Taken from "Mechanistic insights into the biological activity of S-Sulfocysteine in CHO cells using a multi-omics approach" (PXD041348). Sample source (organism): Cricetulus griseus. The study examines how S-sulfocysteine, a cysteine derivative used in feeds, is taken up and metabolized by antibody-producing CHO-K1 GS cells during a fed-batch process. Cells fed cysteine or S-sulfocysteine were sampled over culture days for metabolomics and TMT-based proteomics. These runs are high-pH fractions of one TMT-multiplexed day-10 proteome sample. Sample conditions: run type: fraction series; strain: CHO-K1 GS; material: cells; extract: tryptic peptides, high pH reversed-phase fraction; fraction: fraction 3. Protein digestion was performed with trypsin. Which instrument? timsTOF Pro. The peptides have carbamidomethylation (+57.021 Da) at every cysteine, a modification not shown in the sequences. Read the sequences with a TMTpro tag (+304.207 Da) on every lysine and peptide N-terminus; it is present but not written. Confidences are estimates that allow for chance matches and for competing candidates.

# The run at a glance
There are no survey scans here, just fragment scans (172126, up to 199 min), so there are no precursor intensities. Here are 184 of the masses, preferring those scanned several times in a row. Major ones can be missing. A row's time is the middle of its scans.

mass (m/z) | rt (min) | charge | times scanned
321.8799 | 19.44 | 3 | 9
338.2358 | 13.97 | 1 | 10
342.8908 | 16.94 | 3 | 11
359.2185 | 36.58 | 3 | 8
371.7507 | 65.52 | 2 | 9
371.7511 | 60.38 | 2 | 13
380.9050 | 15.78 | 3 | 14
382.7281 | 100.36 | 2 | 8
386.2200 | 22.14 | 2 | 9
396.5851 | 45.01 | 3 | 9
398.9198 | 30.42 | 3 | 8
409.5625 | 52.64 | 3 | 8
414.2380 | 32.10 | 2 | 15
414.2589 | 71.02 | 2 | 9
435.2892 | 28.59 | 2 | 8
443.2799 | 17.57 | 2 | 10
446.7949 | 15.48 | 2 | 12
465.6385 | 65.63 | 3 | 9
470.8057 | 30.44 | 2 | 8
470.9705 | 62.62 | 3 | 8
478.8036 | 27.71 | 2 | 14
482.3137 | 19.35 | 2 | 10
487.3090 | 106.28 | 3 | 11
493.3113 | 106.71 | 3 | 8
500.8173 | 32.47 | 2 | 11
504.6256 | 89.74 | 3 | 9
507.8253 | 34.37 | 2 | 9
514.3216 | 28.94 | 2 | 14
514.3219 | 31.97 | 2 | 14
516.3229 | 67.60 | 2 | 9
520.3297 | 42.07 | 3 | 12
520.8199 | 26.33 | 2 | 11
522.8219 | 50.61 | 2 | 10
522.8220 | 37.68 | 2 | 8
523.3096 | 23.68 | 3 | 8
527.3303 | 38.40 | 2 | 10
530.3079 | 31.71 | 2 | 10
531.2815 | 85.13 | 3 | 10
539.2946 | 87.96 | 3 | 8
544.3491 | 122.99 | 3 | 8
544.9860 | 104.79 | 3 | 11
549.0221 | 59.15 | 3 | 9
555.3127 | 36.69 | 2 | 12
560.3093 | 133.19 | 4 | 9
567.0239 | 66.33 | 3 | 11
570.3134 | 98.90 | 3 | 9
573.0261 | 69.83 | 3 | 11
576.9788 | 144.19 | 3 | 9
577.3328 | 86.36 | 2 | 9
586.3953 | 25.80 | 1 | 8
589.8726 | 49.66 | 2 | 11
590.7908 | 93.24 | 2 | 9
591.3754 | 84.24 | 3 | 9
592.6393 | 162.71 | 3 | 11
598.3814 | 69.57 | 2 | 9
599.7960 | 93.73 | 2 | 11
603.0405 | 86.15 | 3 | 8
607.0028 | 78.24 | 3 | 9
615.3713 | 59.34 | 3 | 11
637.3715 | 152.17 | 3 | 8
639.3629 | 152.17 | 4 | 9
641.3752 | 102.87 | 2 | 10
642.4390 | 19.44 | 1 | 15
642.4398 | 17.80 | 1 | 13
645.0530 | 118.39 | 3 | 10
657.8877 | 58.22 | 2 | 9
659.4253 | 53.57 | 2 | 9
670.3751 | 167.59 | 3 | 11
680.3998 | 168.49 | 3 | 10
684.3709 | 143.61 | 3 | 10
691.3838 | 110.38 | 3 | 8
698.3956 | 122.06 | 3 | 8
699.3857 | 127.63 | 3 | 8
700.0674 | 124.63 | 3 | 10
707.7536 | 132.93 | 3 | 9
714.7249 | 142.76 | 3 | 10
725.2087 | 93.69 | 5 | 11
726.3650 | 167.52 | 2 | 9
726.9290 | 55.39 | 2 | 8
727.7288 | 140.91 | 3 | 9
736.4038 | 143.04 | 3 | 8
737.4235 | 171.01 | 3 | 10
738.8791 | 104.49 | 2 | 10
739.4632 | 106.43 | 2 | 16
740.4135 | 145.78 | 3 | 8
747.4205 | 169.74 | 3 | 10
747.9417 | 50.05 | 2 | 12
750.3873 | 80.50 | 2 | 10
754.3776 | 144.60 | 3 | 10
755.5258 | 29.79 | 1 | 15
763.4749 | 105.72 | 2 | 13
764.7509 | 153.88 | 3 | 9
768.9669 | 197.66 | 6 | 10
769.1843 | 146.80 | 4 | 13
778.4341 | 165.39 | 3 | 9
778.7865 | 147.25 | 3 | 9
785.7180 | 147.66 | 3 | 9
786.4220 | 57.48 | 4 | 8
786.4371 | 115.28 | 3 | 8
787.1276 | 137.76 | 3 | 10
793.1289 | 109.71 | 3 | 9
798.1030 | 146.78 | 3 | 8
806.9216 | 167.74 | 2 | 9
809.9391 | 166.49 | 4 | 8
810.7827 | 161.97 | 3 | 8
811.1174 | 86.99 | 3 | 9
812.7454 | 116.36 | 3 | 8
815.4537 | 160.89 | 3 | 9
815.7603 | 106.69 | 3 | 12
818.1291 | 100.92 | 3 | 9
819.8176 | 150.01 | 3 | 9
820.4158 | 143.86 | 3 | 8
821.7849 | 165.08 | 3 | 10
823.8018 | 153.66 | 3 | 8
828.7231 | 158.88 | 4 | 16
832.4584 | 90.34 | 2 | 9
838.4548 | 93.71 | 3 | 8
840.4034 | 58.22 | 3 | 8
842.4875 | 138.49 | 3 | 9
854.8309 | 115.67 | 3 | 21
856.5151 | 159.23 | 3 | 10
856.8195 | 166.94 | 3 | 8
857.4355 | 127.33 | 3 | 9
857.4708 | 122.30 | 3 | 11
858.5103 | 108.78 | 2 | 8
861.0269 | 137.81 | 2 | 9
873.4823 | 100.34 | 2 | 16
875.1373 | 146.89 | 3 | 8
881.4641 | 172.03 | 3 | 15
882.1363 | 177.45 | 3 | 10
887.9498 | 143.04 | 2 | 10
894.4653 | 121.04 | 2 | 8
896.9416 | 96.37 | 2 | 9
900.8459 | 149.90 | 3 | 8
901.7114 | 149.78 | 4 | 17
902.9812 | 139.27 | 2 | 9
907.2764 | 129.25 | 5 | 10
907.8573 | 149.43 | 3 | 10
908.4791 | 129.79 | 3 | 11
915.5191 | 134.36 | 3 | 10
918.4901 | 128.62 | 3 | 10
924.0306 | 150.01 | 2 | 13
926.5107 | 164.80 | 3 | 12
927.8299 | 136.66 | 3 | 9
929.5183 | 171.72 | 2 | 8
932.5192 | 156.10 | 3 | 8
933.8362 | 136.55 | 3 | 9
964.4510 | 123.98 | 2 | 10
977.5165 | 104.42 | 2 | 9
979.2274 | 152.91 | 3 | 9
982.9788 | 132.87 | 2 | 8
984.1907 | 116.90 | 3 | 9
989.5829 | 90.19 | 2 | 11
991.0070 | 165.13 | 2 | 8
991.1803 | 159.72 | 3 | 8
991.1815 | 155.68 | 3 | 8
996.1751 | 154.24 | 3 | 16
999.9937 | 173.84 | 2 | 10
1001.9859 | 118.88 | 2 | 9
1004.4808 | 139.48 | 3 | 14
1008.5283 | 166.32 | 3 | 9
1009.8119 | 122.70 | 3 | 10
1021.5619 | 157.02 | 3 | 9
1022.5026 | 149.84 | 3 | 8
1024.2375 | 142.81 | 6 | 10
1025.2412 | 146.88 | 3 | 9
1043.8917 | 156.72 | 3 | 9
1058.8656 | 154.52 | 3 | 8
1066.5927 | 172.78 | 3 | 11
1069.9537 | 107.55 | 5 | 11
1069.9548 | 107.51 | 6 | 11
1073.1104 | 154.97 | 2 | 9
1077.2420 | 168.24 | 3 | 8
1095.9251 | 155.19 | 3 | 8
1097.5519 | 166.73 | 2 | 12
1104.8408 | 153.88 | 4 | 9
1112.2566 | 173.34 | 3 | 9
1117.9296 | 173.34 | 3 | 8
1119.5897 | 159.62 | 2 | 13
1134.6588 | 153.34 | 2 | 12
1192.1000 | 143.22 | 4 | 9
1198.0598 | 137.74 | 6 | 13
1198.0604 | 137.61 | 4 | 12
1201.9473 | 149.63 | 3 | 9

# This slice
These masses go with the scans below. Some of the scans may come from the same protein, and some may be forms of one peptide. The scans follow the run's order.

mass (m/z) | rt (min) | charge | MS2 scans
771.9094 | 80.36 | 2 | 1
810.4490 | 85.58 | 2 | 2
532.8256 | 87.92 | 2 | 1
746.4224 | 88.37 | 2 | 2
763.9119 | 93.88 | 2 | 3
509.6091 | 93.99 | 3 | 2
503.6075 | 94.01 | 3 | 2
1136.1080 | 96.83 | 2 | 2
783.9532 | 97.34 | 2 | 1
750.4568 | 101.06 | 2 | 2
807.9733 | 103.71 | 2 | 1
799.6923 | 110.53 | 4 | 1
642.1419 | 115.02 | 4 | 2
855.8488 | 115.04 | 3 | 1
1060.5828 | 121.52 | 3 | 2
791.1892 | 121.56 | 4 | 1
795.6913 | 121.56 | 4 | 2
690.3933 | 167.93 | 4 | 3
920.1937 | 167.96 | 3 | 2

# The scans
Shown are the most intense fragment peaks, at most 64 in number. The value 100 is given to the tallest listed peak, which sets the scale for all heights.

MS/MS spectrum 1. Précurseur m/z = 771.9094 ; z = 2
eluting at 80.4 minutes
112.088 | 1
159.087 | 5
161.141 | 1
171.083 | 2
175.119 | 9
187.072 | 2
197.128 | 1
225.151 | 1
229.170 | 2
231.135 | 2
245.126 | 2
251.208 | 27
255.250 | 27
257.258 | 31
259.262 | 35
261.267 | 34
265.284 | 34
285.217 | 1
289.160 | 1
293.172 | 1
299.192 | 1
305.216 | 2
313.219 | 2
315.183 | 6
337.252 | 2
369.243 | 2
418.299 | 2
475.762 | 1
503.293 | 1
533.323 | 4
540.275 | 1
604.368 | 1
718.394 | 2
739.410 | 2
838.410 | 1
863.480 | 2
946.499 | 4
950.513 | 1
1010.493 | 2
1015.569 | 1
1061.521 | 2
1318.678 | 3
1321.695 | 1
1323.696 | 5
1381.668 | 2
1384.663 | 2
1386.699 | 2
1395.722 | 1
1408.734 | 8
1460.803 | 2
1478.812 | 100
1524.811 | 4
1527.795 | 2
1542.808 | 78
Identified fragments:
| m/z | ion |
|---|---|
| 112.088 | imm R-NH3 |
| 175.119 | y1 |
| 245.126 | y2-NH3 |
| 305.216 | tag ion |
| 418.299 | b1 |
| 533.323 | b2 |
| 604.368 | b3 |
| 838.410 | y8 |
| 863.480 | b6 |
| 946.499 | y10-CH4SO |
| 950.513 | b7 |
| 1010.493 | y10 |
| 1061.521 | y11-CH4SO |
| 1542.808 | prec |
Suggested sequence: IDATSASM(ox)LASR - 90%
Source protein: Protein disulfide-isomerase (H671_8g19557, A0A061HWS2)

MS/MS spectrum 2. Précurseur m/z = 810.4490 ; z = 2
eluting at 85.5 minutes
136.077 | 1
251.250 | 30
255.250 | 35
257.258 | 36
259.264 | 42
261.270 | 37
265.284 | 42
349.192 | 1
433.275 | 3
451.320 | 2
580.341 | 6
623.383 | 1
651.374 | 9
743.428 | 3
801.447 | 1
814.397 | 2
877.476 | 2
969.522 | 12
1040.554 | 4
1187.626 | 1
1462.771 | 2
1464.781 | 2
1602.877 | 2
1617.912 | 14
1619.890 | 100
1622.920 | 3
Identified fragments:
| m/z | ion |
|---|---|
| 136.077 | imm Y |
| 433.275 | b1 |
| 451.320 | y1 |
| 580.341 | b2 |
| 623.383 | a3 |
| 651.374 | b3 |
| 743.428 | y3 |
| 801.447 | prec-H2O++ |
| 877.476 | b5 |
| 969.522 | y5 |
| 1187.626 | y7 |
| 1619.890 | prec |
Suggested sequence: QFAPEYEK - 90%
Source protein: Protein disulfide-isomerase (H671_8g19557, A0A061HWS2)

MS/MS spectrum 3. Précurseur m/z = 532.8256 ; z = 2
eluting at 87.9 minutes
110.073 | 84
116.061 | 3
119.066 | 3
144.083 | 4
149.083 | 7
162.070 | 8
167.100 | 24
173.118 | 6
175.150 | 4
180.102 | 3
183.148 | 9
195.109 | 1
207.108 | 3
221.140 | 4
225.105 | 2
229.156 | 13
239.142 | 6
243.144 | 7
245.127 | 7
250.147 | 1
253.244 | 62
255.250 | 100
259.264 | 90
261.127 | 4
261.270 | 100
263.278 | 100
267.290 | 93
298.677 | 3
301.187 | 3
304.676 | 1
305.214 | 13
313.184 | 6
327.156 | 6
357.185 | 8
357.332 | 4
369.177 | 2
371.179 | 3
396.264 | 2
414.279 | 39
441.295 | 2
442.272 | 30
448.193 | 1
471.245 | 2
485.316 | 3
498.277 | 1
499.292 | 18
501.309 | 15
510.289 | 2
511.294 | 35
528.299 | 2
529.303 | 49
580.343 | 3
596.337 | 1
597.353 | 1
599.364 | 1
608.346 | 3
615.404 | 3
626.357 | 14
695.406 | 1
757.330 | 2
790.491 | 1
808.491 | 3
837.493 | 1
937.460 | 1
Identified fragments:
| m/z | ion |
|---|---|
| 110.073 | imm H |
| 229.156 | y2 |
| 305.214 | tag ion |
| 414.279 | a1 |
| 442.272 | b1 |
| 501.309 | a2 |
| 511.294 | b2-H2O |
| 529.303 | b2 |
| 608.346 | b3-H2O |
| 626.357 | b3 |
Suggested sequence: HSPPIPL - 85%
Source protein: Protein disulfide-isomerase (H671_8g19557, A0A061HWS2)

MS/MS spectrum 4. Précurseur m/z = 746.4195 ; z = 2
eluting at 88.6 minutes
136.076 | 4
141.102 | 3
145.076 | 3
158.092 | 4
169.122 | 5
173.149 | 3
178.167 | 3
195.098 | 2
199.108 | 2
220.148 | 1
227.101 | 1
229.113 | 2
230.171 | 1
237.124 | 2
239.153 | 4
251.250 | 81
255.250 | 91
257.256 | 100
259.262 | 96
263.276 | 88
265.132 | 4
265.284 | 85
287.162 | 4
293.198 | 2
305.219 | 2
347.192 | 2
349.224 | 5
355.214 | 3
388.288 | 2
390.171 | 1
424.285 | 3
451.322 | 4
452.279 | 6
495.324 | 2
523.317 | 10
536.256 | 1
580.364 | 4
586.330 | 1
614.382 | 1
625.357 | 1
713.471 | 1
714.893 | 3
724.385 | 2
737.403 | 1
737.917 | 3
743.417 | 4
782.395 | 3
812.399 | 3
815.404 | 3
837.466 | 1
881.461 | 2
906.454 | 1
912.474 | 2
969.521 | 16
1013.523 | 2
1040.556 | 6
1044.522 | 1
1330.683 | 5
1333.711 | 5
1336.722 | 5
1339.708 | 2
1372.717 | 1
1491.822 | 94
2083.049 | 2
Identified fragments:
| m/z | ion |
|---|---|
| 136.076 | imm Y |
| 424.285 | a1 |
| 451.322 | y1 |
| 452.279 | b1 |
| 495.324 | a2 |
| 523.317 | b2 |
| 580.364 | y2 |
| 737.403 | prec-H2O++ |
| 737.917 | prec-NH3++ |
| 743.417 | y3 |
| 912.474 | b5 |
| 969.521 | y5 |
| 1040.556 | y6 |
| 1491.822 | prec |
Suggested sequence: FAPEYEK - 45%
Source protein: Protein disulfide-isomerase (H671_8g19557, A0A061HWS2), if the peptide is right

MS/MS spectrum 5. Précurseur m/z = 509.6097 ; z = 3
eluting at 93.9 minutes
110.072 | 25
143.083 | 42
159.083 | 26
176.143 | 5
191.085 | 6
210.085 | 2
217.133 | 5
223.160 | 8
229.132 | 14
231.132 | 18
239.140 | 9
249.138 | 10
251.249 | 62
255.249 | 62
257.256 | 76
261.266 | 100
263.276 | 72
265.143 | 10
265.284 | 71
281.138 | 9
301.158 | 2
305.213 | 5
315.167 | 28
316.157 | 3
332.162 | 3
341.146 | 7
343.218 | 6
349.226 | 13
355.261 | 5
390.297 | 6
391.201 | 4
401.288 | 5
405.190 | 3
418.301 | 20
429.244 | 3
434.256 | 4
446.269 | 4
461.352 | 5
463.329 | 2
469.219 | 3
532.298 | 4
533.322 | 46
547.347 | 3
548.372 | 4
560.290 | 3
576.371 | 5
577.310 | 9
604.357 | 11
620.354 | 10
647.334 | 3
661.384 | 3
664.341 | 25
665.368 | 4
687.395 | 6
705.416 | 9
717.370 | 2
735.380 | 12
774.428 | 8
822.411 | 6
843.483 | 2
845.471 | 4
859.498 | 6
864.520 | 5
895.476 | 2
Against scan 1, the neutral mass is about 16.00 Da lighter. Recurring here: scan 1's b1, b2 and b3. Shifted by that mass: scan 1's y8 to 822.411.
Identified fragments:
| m/z | ion |
|---|---|
| 305.213 | tag ion |
| 316.157 | y3-NH3 |
| 390.297 | a1 |
| 418.301 | b1 |
| 429.244 | y4-NH3 |
| 446.269 | y4 |
| 533.322 | b2 |
| 560.290 | y5-NH3 |
| 576.371 | a3 |
| 577.310 | y5 |
| 604.357 | b3 |
| 664.341 | y6 |
| 687.395 | b4-H2O |
| 705.416 | b4 |
| 717.370 | y7-H2O |
| 735.380 | y7 |
| 774.428 | b5-H2O |
| 822.411 | y8 |
| 845.471 | b6-H2O |
Suggested sequence: IDATSASMLASR - 99%
Source protein: Protein disulfide-isomerase (H671_8g19557, A0A061HWS2)

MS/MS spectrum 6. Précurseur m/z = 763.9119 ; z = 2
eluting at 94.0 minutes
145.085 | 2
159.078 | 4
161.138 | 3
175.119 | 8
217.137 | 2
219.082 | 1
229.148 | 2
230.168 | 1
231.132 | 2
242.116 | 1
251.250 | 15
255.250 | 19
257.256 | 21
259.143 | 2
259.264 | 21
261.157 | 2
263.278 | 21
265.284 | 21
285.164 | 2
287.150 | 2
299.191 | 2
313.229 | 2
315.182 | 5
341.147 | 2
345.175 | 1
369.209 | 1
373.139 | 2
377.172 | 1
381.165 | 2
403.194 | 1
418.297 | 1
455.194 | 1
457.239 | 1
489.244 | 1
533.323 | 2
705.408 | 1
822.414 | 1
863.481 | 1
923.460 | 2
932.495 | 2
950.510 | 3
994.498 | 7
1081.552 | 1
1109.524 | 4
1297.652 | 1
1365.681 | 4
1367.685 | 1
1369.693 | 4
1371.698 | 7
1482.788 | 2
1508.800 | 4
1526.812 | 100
The same neutral mass as scan 5, at another charge and at about the same time. Shared peaks include scan 5's b1, b2, b4 and y8.
Identified fragments:
| m/z | ion |
|---|---|
| 175.119 | y1 |
| 403.194 | y8-NH3++ |
| 418.297 | b1 |
| 489.244 | y10-NH3++ |
| 533.323 | b2 |
| 705.408 | b4 |
| 822.414 | y8 |
| 863.481 | b6 |
| 923.460 | y9 |
| 932.495 | b7-H2O |
| 950.510 | b7 |
| 994.498 | y10 |
| 1081.552 | b8 |
| 1109.524 | y11 |
| 1526.812 | prec |
Suggested sequence: IDATSASMLASR - 90%
Source protein: Protein disulfide-isomerase (H671_8g19557, A0A061HWS2)

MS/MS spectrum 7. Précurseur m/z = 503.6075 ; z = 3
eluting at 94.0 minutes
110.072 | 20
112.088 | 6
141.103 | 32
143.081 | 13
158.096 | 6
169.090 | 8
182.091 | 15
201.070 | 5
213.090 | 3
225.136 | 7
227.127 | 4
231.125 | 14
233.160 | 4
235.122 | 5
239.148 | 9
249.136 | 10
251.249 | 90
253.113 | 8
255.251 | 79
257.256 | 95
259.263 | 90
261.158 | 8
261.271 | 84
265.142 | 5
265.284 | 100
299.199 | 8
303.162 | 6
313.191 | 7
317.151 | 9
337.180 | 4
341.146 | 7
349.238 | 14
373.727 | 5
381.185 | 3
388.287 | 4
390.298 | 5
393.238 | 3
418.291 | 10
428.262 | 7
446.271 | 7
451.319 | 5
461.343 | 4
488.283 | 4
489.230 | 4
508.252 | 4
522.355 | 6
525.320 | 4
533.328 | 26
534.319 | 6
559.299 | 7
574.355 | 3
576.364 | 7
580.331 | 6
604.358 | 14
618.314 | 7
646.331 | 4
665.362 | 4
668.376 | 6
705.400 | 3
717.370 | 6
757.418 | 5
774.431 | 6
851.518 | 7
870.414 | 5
Identified fragments:
| m/z | ion |
|---|---|
| 390.298 | a1 |
| 418.291 | b1 |
| 428.262 | y4 |
| 533.328 | b2 |
| 559.299 | y5 |
| 576.364 | a3 |
| 604.358 | b3 |
| 646.331 | y6 |
| 705.400 | b4 |
| 717.370 | y7 |
| 774.431 | b5-H2O |
Suggested sequence: IDATSASMLAS(-h2o)R - 25%; IDATSAS(-h2o)MLASR - 5%
These differ only in where the modification sits.
Source protein: Protein disulfide-isomerase (H671_8g19557, A0A061HWS2), if the peptide is right

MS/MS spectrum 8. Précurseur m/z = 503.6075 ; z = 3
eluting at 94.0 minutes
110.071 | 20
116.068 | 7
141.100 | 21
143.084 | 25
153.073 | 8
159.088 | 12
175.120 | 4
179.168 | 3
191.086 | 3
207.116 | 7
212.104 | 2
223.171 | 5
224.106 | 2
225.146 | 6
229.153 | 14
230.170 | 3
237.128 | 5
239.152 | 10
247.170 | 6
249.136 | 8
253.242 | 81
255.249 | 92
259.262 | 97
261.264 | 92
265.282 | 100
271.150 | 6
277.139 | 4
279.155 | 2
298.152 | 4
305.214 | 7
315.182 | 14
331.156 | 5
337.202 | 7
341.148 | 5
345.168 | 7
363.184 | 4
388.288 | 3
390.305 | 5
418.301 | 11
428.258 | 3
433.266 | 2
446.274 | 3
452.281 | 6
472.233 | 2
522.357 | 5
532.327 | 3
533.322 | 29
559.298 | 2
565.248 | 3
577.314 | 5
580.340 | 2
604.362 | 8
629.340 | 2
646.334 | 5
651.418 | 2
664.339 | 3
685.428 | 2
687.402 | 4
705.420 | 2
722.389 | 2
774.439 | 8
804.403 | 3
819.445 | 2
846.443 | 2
Identified fragments:
| m/z | ion |
|---|---|
| 175.120 | y1 |
| 271.150 | y5-H2O++ |
| 298.152 | y3-NH3 |
| 305.214 | tag ion |
| 315.182 | y3 |
| 390.305 | a1 |
| 418.301 | b1 |
| 428.258 | y4 |
| 533.322 | b2 |
| 559.298 | y5 |
| 604.362 | b3 |
| 646.334 | y6 |
| 687.402 | b4-H2O |
| 705.420 | b4 |
| 774.439 | b5-H2O |
| 804.403 | y8 |
Suggested sequence: IDATSASMLAS(-h2o)R - 30%
Source protein: Protein disulfide-isomerase (H671_8g19557, A0A061HWS2), if the peptide is right

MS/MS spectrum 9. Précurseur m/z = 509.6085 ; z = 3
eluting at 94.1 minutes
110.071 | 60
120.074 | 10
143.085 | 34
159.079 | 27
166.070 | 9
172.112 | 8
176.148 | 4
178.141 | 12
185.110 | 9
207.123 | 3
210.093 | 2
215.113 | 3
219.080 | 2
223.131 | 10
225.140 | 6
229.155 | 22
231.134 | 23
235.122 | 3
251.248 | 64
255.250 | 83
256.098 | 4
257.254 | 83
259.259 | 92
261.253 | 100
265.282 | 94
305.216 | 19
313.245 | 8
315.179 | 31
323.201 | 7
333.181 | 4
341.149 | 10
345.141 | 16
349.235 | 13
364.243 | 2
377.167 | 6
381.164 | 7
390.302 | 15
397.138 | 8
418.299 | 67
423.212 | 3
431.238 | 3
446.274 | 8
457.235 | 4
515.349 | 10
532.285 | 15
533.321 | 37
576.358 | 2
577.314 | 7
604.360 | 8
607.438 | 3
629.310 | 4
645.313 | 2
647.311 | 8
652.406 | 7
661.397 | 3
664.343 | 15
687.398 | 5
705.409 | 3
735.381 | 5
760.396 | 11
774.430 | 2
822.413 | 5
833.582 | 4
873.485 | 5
The same precursor as scan 5 and at about the same time. Recurring here: that scan's b2, b3, b4, y4, y5, y6, y7 and y8.
Identified fragments:
| m/z | ion |
|---|---|
| 305.216 | tag ion |
| 315.179 | y3-H2O |
| 390.302 | a1 |
| 418.299 | b1 |
| 446.274 | y4 |
| 533.321 | b2 |
| 576.358 | a3 |
| 577.314 | y5 |
| 604.360 | b3 |
| 647.311 | y6-NH3 |
| 664.343 | y6 |
| 687.398 | b4-H2O |
| 705.409 | b4 |
| 735.381 | y7 |
| 774.430 | b5-H2O |
| 822.413 | y8 |
Suggested sequence: IDATSASMLASR - 99%
Source protein: Protein disulfide-isomerase (H671_8g19557, A0A061HWS2)

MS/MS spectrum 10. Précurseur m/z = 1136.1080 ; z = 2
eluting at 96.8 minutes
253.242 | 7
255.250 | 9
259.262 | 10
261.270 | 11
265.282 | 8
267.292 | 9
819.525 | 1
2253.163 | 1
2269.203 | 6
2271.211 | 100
Identified fragments:
| m/z | ion |
|---|---|
| 819.525 | y5 |
| 2271.211 | prec |
Suggested sequence: SNVMDVQGSTEPSAIK - 60%
Source protein: Protein disulfide-isomerase (H671_8g19557, A0A061HWS2), if the peptide is right

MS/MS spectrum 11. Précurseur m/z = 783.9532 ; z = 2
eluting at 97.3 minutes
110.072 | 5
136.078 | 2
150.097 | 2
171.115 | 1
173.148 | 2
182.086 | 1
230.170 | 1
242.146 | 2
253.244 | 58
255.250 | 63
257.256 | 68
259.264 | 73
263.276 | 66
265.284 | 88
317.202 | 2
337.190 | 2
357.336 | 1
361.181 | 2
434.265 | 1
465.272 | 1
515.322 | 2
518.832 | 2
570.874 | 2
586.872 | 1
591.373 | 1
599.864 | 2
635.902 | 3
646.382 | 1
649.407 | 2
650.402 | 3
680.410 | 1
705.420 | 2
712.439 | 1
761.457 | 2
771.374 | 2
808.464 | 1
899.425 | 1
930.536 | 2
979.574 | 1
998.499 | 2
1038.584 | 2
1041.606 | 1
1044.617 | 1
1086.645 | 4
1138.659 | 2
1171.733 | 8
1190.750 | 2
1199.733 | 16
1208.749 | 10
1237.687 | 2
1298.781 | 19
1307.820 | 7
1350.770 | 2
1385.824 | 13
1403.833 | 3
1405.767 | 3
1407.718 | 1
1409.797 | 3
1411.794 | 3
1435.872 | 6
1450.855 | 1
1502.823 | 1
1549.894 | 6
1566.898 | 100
Identified fragments:
| m/z | ion |
|---|---|
| 136.078 | imm Y |
| 434.265 | b1 |
| 591.373 | b5-H2O++ |
| 1086.645 | b4 |
| 1171.733 | a5 |
| 1199.733 | b5 |
| 1298.781 | b6 |
| 1385.824 | b7 |
| 1566.898 | prec |
Suggested sequence: EKYGIVSY - 55%
Source protein: Protein disulfide-isomerase (H671_8g19557, A0A061HWS2), if the peptide is right

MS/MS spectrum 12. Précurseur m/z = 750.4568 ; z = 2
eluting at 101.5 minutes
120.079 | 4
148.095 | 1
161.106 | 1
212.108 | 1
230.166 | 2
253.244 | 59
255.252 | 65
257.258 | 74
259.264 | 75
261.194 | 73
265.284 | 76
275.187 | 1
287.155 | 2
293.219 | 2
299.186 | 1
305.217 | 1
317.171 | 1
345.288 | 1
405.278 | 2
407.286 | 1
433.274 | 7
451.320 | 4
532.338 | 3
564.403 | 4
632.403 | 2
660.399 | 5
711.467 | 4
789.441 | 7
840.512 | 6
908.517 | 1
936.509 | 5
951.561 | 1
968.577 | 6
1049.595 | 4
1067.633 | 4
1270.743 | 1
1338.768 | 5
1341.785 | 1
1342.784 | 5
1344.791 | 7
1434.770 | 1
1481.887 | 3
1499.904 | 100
Identified fragments:
| m/z | ion |
|---|---|
| 120.079 | imm F |
| 405.278 | a1 |
| 433.274 | b1 |
| 451.320 | y1 |
| 532.338 | b2 |
| 564.403 | y2 |
| 632.403 | a3 |
| 660.399 | b3 |
| 711.467 | y3 |
| 789.441 | b4 |
| 840.512 | y4 |
| 908.517 | a5 |
| 936.509 | b5 |
| 968.577 | y5 |
| 1049.595 | b6 |
| 1067.633 | y6 |
| 1499.904 | prec |
Suggested sequence: QVQEFLK - 90%
Source protein: Protein disulfide-isomerase (H671_8g19557, A0A061HWS2)

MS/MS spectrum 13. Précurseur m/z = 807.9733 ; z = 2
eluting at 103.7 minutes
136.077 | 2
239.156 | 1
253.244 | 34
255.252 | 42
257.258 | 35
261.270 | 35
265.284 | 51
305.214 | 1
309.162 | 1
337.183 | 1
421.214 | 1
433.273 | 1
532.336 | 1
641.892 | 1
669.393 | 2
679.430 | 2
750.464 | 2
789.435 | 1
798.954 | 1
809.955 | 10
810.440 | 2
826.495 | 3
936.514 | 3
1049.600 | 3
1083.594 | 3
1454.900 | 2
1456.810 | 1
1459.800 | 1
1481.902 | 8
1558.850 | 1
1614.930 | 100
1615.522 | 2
Compared with scan 12, the neutral mass is about 115.03 Da heavier. Shared peaks include that scan's b1, b2, b4, b5 and b6. Moved by the same mass: that scan's y2 to 679.430 (y3 here), y3 to 826.495 (y4 here), y5 to 1083.594 (y6 here).
Identified fragments:
| m/z | ion |
|---|---|
| 305.214 | tag ion |
| 433.273 | b1 |
| 532.336 | b2 |
| 679.430 | y3 |
| 789.435 | b4 |
| 798.954 | prec-H2O++ |
| 826.495 | y4 |
| 936.514 | b5 |
| 1049.600 | b6 |
| 1083.594 | y6 |
| 1481.902 | b7 |
| 1614.930 | prec |
Suggested sequence: QVQEFLKD - 90%
Source protein: Protein disulfide-isomerase (H671_8g19557, A0A061HWS2)

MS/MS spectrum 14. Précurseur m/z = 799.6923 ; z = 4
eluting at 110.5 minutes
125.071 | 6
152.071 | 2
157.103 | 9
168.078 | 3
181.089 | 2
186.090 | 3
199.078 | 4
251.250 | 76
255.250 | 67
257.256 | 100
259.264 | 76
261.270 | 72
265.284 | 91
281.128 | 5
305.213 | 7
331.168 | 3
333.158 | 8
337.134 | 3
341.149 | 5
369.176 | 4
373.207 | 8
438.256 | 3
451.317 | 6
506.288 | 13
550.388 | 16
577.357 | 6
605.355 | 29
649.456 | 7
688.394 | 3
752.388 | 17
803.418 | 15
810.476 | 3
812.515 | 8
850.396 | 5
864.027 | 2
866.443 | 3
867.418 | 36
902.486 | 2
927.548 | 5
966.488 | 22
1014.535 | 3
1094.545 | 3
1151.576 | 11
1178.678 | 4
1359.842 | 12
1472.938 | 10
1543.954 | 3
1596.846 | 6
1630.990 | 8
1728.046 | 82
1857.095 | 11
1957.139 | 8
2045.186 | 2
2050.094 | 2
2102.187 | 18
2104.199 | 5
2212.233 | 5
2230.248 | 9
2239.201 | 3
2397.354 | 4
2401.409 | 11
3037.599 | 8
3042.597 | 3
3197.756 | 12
Identified fragments:
| m/z | ion |
|---|---|
| 305.213 | tag ion |
| 451.317 | y1 |
| 506.288 | b2 |
| 550.388 | y2 |
| 577.357 | a3 |
| 605.355 | b3 |
| 649.456 | y3 |
| 688.394 | b4-CH4SO |
| 752.388 | b4 |
| 803.418 | b5-CH4SO |
| 812.515 | y4 |
| 850.396 | b5-NH3 |
| 867.418 | b5 |
| 902.486 | b6-CH4SO |
| 927.548 | y5 |
| 966.488 | b6 |
| 1094.545 | b7 |
| 1151.576 | b8 |
| 1359.842 | y6 |
| 1472.938 | y7 |
| 1543.954 | y8 |
| 1630.990 | y9 |
| 1728.046 | y10 |
| 1857.095 | y11 |
| 2045.186 | y13 |
| 2102.187 | y14 |
| 2212.233 | y15-H2O |
| 2230.248 | y15 |
Suggested sequence: SNVM(ox)DVQGSTEPSAIKDYVVK - 99%
Source protein: Protein disulfide-isomerase (H671_8g19557, A0A061HWS2)

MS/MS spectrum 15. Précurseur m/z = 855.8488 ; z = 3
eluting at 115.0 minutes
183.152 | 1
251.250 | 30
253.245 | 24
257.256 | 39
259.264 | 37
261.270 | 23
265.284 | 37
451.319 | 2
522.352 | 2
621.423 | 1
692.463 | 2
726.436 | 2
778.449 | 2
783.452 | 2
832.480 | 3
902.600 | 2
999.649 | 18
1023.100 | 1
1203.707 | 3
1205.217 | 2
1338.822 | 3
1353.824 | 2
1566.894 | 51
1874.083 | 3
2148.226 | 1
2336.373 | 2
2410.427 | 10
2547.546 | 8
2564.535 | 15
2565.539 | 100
Identified fragments:
| m/z | ion |
|---|---|
| 451.319 | y1 |
| 522.352 | y2 |
| 621.423 | y3 |
| 692.463 | y4 |
| 726.436 | b8++ |
| 832.480 | b10++ |
| 902.600 | y6 |
| 999.649 | y7 |
| 1566.894 | b9 |
| 1874.083 | b12 |
| 2148.226 | y15 |
| 2565.539 | prec |
Suggested sequence: IASTLKDNDPPIAVAK - 99%
Source protein: Protein disulfide-isomerase (H671_8g19557, A0A061HWS2)

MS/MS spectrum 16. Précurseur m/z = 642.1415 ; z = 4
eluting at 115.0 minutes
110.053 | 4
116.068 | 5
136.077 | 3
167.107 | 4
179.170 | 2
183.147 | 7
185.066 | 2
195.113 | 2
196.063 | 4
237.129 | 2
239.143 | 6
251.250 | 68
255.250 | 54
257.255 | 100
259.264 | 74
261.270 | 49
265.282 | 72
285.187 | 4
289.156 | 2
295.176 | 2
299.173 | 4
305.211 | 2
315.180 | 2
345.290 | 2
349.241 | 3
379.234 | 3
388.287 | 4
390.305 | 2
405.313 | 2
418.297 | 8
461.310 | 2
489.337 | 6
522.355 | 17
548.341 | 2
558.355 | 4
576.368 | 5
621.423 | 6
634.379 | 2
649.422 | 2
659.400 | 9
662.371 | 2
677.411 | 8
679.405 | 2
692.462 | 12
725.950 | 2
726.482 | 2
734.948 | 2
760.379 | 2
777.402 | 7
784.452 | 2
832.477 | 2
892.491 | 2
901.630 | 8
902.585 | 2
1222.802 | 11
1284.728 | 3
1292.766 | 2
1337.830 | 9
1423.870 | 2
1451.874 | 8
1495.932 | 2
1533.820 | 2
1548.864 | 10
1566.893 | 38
Same neutral mass as scan 15, at another charge and at about the same time. Shared peaks include that scan's b9, b10++, y2, y3, y4 and y6.
Identified fragments:
| m/z | ion |
|---|---|
| 305.211 | tag ion |
| 379.234 | PPIA internal |
| 390.305 | a1 |
| 418.297 | b1 |
| 489.337 | b2 |
| 522.355 | y2 |
| 558.355 | b3-H2O |
| 576.368 | b3 |
| 621.423 | y3 |
| 649.422 | a4 |
| 659.400 | b4-H2O |
| 677.411 | b4 |
| 692.462 | y4 |
| 777.402 | KDND internal |
| 832.477 | b10++ |
| 902.585 | y6 |
| 1222.802 | b6 |
| 1337.830 | b7 |
| 1423.870 | a8 |
| 1451.874 | b8 |
| 1548.864 | b9-H2O |
| 1566.893 | b9 |
Suggested sequence: IASTLKDNDPPIAVAK - 99%
Source protein: Protein disulfide-isomerase (H671_8g19557, A0A061HWS2)

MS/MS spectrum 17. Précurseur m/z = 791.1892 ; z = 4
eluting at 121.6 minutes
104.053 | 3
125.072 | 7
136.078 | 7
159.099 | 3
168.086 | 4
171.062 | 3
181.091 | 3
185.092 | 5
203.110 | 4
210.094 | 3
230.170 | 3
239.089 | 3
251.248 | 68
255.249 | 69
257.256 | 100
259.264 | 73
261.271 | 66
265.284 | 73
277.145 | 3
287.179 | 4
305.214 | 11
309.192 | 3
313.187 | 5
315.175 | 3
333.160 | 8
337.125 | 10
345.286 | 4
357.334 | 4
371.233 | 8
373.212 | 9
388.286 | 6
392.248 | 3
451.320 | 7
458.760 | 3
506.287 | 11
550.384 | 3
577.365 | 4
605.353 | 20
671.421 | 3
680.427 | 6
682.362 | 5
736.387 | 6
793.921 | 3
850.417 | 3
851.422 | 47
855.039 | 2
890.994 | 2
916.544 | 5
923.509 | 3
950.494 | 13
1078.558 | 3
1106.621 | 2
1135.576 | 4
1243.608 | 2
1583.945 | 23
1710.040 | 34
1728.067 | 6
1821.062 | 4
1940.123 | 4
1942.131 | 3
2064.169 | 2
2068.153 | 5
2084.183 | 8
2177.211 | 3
Identified fragments:
| m/z | ion |
|---|---|
| 104.053 | imm M |
| 136.078 | imm Y |
| 305.214 | tag ion |
| 392.248 | b1 |
| 451.320 | y1 |
| 506.287 | b2 |
| 550.384 | y2 |
| 577.365 | a3 |
| 605.353 | b3 |
| 671.421 | y6-H2O++ |
| 680.427 | y6++ |
| 736.387 | b4 |
| 851.422 | b5 |
| 950.494 | b6 |
| 1078.558 | b7 |
| 1106.621 | y15++ |
| 1135.576 | b8 |
| 1710.040 | y10 |
| 1821.062 | y11-H2O |
| 1940.123 | y12 |
| 2084.183 | y14 |
Suggested sequence: SNVMDVQGSTEPS(-h2o)AIKDYVVK - 35%; SNVMDVQGSTEPSAIKD(-h2o)YVVK - 20%; SNVMDVQGST(-h2o)EPSAIKDYVVK - 15%; SNVMDVQGSTE(-h2o)PSAIKDYVVK - 10%
These differ only in where the modification sits.
Source protein: Protein disulfide-isomerase (H671_8g19557, A0A061HWS2), if the peptide is right

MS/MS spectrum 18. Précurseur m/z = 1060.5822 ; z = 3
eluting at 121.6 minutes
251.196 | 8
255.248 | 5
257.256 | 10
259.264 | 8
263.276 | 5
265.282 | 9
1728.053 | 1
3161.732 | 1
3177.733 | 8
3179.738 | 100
Identified fragments:
| m/z | ion |
|---|---|
| 1728.053 | y10 |
| 3179.738 | prec |
Suggested sequence: SNVMDVQGSTEPSAIKDYVVK - 60%
Source protein: Protein disulfide-isomerase (H671_8g19557, A0A061HWS2), if the peptide is right

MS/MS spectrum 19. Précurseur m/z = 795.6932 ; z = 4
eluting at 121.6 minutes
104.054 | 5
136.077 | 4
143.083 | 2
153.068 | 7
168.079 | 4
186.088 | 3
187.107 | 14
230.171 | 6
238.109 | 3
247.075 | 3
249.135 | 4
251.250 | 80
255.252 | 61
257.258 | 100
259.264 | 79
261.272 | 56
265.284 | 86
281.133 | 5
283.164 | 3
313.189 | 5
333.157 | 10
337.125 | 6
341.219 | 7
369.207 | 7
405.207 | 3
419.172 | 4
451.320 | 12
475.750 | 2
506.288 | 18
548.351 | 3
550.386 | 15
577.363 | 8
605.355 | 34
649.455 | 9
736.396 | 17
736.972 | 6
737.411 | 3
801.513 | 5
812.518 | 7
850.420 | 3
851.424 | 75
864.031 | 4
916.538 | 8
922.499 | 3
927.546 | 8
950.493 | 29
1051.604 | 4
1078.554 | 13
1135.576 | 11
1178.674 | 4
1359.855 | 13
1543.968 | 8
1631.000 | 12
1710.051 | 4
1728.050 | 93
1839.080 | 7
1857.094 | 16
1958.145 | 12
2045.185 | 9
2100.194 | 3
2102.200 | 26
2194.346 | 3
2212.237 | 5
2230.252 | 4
Against scan 14, this peptide measures about 16.00 Da lighter. The peaks in common include scan 14's y6, y8, y9, y10, y11, y13, y14 and y15. Shifted by that mass: scan 14's b4 to 736.396, b5 to 851.424, b6 to 950.493, b7 to 1078.554, b8 to 1135.576.
Identified fragments:
| m/z | ion |
|---|---|
| 104.054 | imm M |
| 136.077 | imm Y |
| 186.088 | QG internal |
| 247.075 | MD internal |
| 451.320 | y1 |
| 506.288 | b2 |
| 550.386 | y2 |
| 577.363 | a3 |
| 605.355 | b3 |
| 649.455 | y3 |
| 736.396 | b4 |
| 736.972 | y7++ |
| 801.513 | PSAIK internal |
| 812.518 | y4 |
| 851.424 | b5 |
| 916.538 | PSAIKD internal |
| 922.499 | a6 |
| 927.546 | y5 |
| 950.493 | b6 |
| 1051.604 | y14++ |
| 1078.554 | b7 |
| 1135.576 | b8 |
| 1359.855 | y6 |
| 1543.968 | y8 |
| 1631.000 | y9 |
| 1710.051 | y10-H2O |
| 1728.050 | y10 |
| 1839.080 | y11-H2O |
| 1857.094 | y11 |
| 1958.145 | y12 |
| 2045.185 | y13 |
| 2102.200 | y14 |
| 2212.237 | y15-H2O |
| 2230.252 | y15 |
Suggested sequence: SNVMDVQGSTEPSAIKDYVVK - 99%
Source protein: Protein disulfide-isomerase (H671_8g19557, A0A061HWS2)

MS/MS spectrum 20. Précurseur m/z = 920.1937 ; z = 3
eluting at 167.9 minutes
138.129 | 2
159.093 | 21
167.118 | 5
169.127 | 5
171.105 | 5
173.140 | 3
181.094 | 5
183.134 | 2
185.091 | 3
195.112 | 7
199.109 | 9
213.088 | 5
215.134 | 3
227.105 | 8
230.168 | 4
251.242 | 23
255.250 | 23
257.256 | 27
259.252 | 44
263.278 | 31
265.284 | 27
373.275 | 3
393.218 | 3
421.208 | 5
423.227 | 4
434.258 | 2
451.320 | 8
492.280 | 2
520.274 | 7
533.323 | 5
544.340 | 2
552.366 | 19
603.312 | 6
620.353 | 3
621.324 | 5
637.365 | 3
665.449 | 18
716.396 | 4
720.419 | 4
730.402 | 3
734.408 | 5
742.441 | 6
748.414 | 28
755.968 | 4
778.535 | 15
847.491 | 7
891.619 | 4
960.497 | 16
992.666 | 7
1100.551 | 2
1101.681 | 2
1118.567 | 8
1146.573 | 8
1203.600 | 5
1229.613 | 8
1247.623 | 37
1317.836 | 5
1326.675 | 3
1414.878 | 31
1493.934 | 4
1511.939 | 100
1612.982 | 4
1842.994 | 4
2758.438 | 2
Identified fragments:
| m/z | ion |
|---|---|
| 159.093 | imm W |
| 167.118 | PP-CO internal |
| 185.091 | PD-CO internal |
| 195.112 | PP internal |
| 199.109 | TP internal |
| 213.088 | PD internal |
| 421.208 | PPPE internal |
| 434.258 | b1 |
| 451.320 | y1 |
| 520.274 | PPPEV internal |
| 533.323 | b2 |
| 552.366 | y2 |
| 620.353 | b3 |
| 621.324 | PPPEVT internal |
| 665.449 | y3 |
| 720.419 | a4 |
| 730.402 | b4-H2O |
| 748.414 | b4 |
| 778.535 | y4 |
| 891.619 | y5 |
| 960.497 | b6 |
| 992.666 | y6 |
| 1146.573 | b7 |
| 1229.613 | b8-H2O |
| 1247.623 | b8 |
| 1317.836 | y9 |
| 1326.675 | b9-H2O |
| 1414.878 | y10 |
| 1493.934 | y11-H2O |
| 1511.939 | y11 |
| 1612.982 | y12 |
Suggested sequence: EVSQPDWTPPPEVTLLLTK - 99%
Source protein: Protein disulfide-isomerase (H671_8g19557, A0A061HWS2)

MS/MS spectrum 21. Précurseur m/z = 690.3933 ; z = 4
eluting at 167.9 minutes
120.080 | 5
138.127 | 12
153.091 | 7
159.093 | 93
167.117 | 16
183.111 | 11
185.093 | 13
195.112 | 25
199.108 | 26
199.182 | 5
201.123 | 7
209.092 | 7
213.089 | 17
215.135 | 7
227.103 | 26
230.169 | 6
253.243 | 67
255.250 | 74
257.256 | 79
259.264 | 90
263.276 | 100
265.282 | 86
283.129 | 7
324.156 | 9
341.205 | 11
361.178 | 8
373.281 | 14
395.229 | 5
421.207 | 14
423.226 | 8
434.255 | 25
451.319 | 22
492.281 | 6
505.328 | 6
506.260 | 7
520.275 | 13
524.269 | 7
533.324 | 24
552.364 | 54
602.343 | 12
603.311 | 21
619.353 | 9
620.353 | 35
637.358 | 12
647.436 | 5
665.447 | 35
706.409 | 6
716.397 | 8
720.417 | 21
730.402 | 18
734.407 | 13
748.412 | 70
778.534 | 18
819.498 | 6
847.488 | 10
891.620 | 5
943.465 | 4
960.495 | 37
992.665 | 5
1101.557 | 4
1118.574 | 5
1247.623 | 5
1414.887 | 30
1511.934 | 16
The same neutral mass as scan 20, in a different charge state and at about the same time. Recurring here: that scan's y1, y2, y3, y4, y5, y6, y10 and y11.
Identified fragments:
| m/z | ion |
|---|---|
| 159.093 | imm W |
| 324.156 | PPE internal |
| 421.207 | PPPE internal |
| 423.226 | PPEV internal |
| 434.255 | b1 |
| 451.319 | y1 |
| 505.328 | a2 |
| 520.275 | PPPEV internal |
| 524.269 | PPEVT internal |
| 533.324 | b2 |
| 552.364 | y2 |
| 602.343 | b3-H2O |
| 620.353 | b3 |
| 637.358 | PPEVTL internal |
| 647.436 | y3-H2O |
| 665.447 | y3 |
| 720.417 | a4 |
| 730.402 | b4-H2O |
| 748.412 | b4 |
| 778.534 | y4 |
| 891.620 | y5 |
| 943.465 | b6-NH3 |
| 960.495 | b6 |
| 992.665 | y6 |
| 1247.623 | b8 |
| 1414.887 | y10 |
| 1511.934 | y11 |
Suggested sequence: EVSQPDWTPPPEVTLLLTK - 99%
Source protein: Protein disulfide-isomerase (H671_8g19557, A0A061HWS2)

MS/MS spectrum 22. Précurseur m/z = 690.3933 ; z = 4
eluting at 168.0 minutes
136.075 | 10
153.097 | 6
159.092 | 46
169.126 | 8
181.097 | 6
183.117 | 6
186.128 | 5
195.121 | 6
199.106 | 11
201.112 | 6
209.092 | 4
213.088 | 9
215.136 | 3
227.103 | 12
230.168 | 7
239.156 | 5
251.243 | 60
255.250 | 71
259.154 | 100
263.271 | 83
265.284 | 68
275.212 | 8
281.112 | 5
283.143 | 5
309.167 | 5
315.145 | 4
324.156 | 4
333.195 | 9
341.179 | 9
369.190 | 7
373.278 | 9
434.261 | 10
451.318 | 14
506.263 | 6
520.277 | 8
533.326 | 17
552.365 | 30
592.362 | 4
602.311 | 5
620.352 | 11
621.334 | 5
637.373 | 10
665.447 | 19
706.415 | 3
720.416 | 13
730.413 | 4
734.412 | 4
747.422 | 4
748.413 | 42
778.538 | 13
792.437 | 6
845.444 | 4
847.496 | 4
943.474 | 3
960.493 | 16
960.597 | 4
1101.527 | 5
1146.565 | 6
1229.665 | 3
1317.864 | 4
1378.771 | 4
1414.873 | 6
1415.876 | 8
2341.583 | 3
Same precursor as scan 21 and at about the same time. Recurring here: that scan's b3, b4, b6, y1, y2, y3, y4 and y10.
Identified fragments:
| m/z | ion |
|---|---|
| 159.092 | imm W |
| 324.156 | PPE internal |
| 434.261 | b1 |
| 451.318 | y1 |
| 520.277 | PPPEV internal |
| 533.326 | b2 |
| 552.365 | y2 |
| 592.362 | a3 |
| 620.352 | b3 |
| 665.447 | y3 |
| 720.416 | a4 |
| 730.413 | b4-H2O |
| 748.413 | b4 |
| 778.538 | y4 |
| 943.474 | b6-NH3 |
| 960.493 | b6 |
| 1146.565 | b7 |
| 1414.873 | y10 |
| 1415.876 | y10 13C |
Suggested sequence: EVSQPDWTPPPEVTLLLTK - 99%
Source protein: Protein disulfide-isomerase (H671_8g19557, A0A061HWS2)

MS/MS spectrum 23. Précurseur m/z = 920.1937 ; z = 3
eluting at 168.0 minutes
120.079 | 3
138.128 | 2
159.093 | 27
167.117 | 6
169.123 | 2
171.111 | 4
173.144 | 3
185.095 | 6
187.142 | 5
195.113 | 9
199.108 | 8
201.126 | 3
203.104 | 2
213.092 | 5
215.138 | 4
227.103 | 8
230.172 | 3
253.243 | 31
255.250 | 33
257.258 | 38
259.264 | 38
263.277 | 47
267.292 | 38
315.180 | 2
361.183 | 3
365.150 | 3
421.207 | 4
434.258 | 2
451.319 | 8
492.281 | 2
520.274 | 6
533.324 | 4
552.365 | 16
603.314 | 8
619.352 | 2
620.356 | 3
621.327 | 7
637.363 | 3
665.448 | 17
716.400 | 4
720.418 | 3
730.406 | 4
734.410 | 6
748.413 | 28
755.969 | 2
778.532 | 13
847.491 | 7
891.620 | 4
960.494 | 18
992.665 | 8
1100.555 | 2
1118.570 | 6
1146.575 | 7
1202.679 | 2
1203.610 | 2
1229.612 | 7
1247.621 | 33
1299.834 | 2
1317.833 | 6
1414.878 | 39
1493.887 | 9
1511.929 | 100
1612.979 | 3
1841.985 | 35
The same precursor as scan 20 and at about the same time. Recurring here: that scan's y3, y4, y5, y6, y9, y10, y11 and y12.
Identified fragments:
| m/z | ion |
|---|---|
| 159.093 | imm W |
| 167.117 | PP-CO internal |
| 171.111 | TP-CO internal |
| 187.142 | TL-CO internal |
| 195.113 | PP internal |
| 199.108 | TP internal |
| 215.138 | TL internal |
| 227.103 | PE internal |
| 421.207 | PPPE internal |
| 434.258 | b1 |
| 451.319 | y1 |
| 520.274 | PPPEV internal |
| 533.324 | b2 |
| 552.365 | y2 |
| 620.356 | b3 |
| 621.327 | PPPEVT internal |
| 665.448 | y3 |
| 720.418 | a4 |
| 730.406 | b4-H2O |
| 748.413 | b4 |
| 778.532 | y4 |
| 891.620 | y5 |
| 960.494 | b6 |
| 992.665 | y6 |
| 1118.570 | a7 |
| 1146.575 | b7 |
| 1229.612 | b8-H2O |
| 1247.621 | b8 |
| 1317.833 | y9 |
| 1414.878 | y10 |
| 1511.929 | y11 |
| 1612.979 | y12 |
Suggested sequence: EVSQPDWTPPPEVTLLLTK - 99%
Source protein: Protein disulfide-isomerase (H671_8g19557, A0A061HWS2)

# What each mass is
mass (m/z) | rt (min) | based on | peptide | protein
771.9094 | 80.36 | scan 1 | IDATSASM(ox)LASR | Protein disulfide-isomerase (A0A061HWS2)
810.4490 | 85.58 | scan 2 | QFAPEYEK | Protein disulfide-isomerase (A0A061HWS2)
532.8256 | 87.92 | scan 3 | HSPPIPL | Protein disulfide-isomerase (A0A061HWS2)
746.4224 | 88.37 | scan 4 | FAPEYEK (only a guess) | Protein disulfide-isomerase (A0A061HWS2), if the peptide is right
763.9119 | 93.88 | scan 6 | IDATSASMLASR | Protein disulfide-isomerase (A0A061HWS2)
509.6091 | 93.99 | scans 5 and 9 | IDATSASMLASR | Protein disulfide-isomerase (A0A061HWS2)
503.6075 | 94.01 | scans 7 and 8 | IDATSASMLAS(-h2o)R (only a guess) | Protein disulfide-isomerase (A0A061HWS2), if the peptide is right
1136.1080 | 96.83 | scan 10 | SNVMDVQGSTEPSAIK (uncertain) | Protein disulfide-isomerase (A0A061HWS2), if the peptide is right
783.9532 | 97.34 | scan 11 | EKYGIVSY (uncertain) | Protein disulfide-isomerase (A0A061HWS2), if the peptide is right
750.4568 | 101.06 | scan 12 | QVQEFLK | Protein disulfide-isomerase (A0A061HWS2)
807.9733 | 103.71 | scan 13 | QVQEFLKD | Protein disulfide-isomerase (A0A061HWS2)
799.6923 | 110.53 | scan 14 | SNVM(ox)DVQGSTEPSAIKDYVVK | Protein disulfide-isomerase (A0A061HWS2)
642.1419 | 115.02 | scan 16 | IASTLKDNDPPIAVAK | Protein disulfide-isomerase (A0A061HWS2)
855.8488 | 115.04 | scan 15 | IASTLKDNDPPIAVAK | Protein disulfide-isomerase (A0A061HWS2)
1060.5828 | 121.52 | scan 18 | SNVMDVQGSTEPSAIKDYVVK (uncertain) | Protein disulfide-isomerase (A0A061HWS2), if the peptide is right
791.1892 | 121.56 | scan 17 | SNVMDVQGSTEPS(-h2o)AIKDYVVK (only a guess) | Protein disulfide-isomerase (A0A061HWS2), if the peptide is right
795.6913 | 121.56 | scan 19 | SNVMDVQGSTEPSAIKDYVVK | Protein disulfide-isomerase (A0A061HWS2)
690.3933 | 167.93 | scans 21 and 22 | EVSQPDWTPPPEVTLLLTK | Protein disulfide-isomerase (A0A061HWS2)
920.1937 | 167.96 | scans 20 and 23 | EVSQPDWTPPPEVTLLLTK | Protein disulfide-isomerase (A0A061HWS2)

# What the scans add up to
- Scans 1, 2, 3, 5, 6, 9, 12, 13, 14, 15, 16, 19, 20, 21, 22 and 23: 8 peptides of Protein disulfide-isomerase (H671_8g19557, A0A061HWS2). These scans cover residues 821-856, 891-909, 951-957, 1020-1027 and 1096-1116 of its 1370 residues. Scans 4, 7, 8, 10, 11, 17 and 18 may belong here too.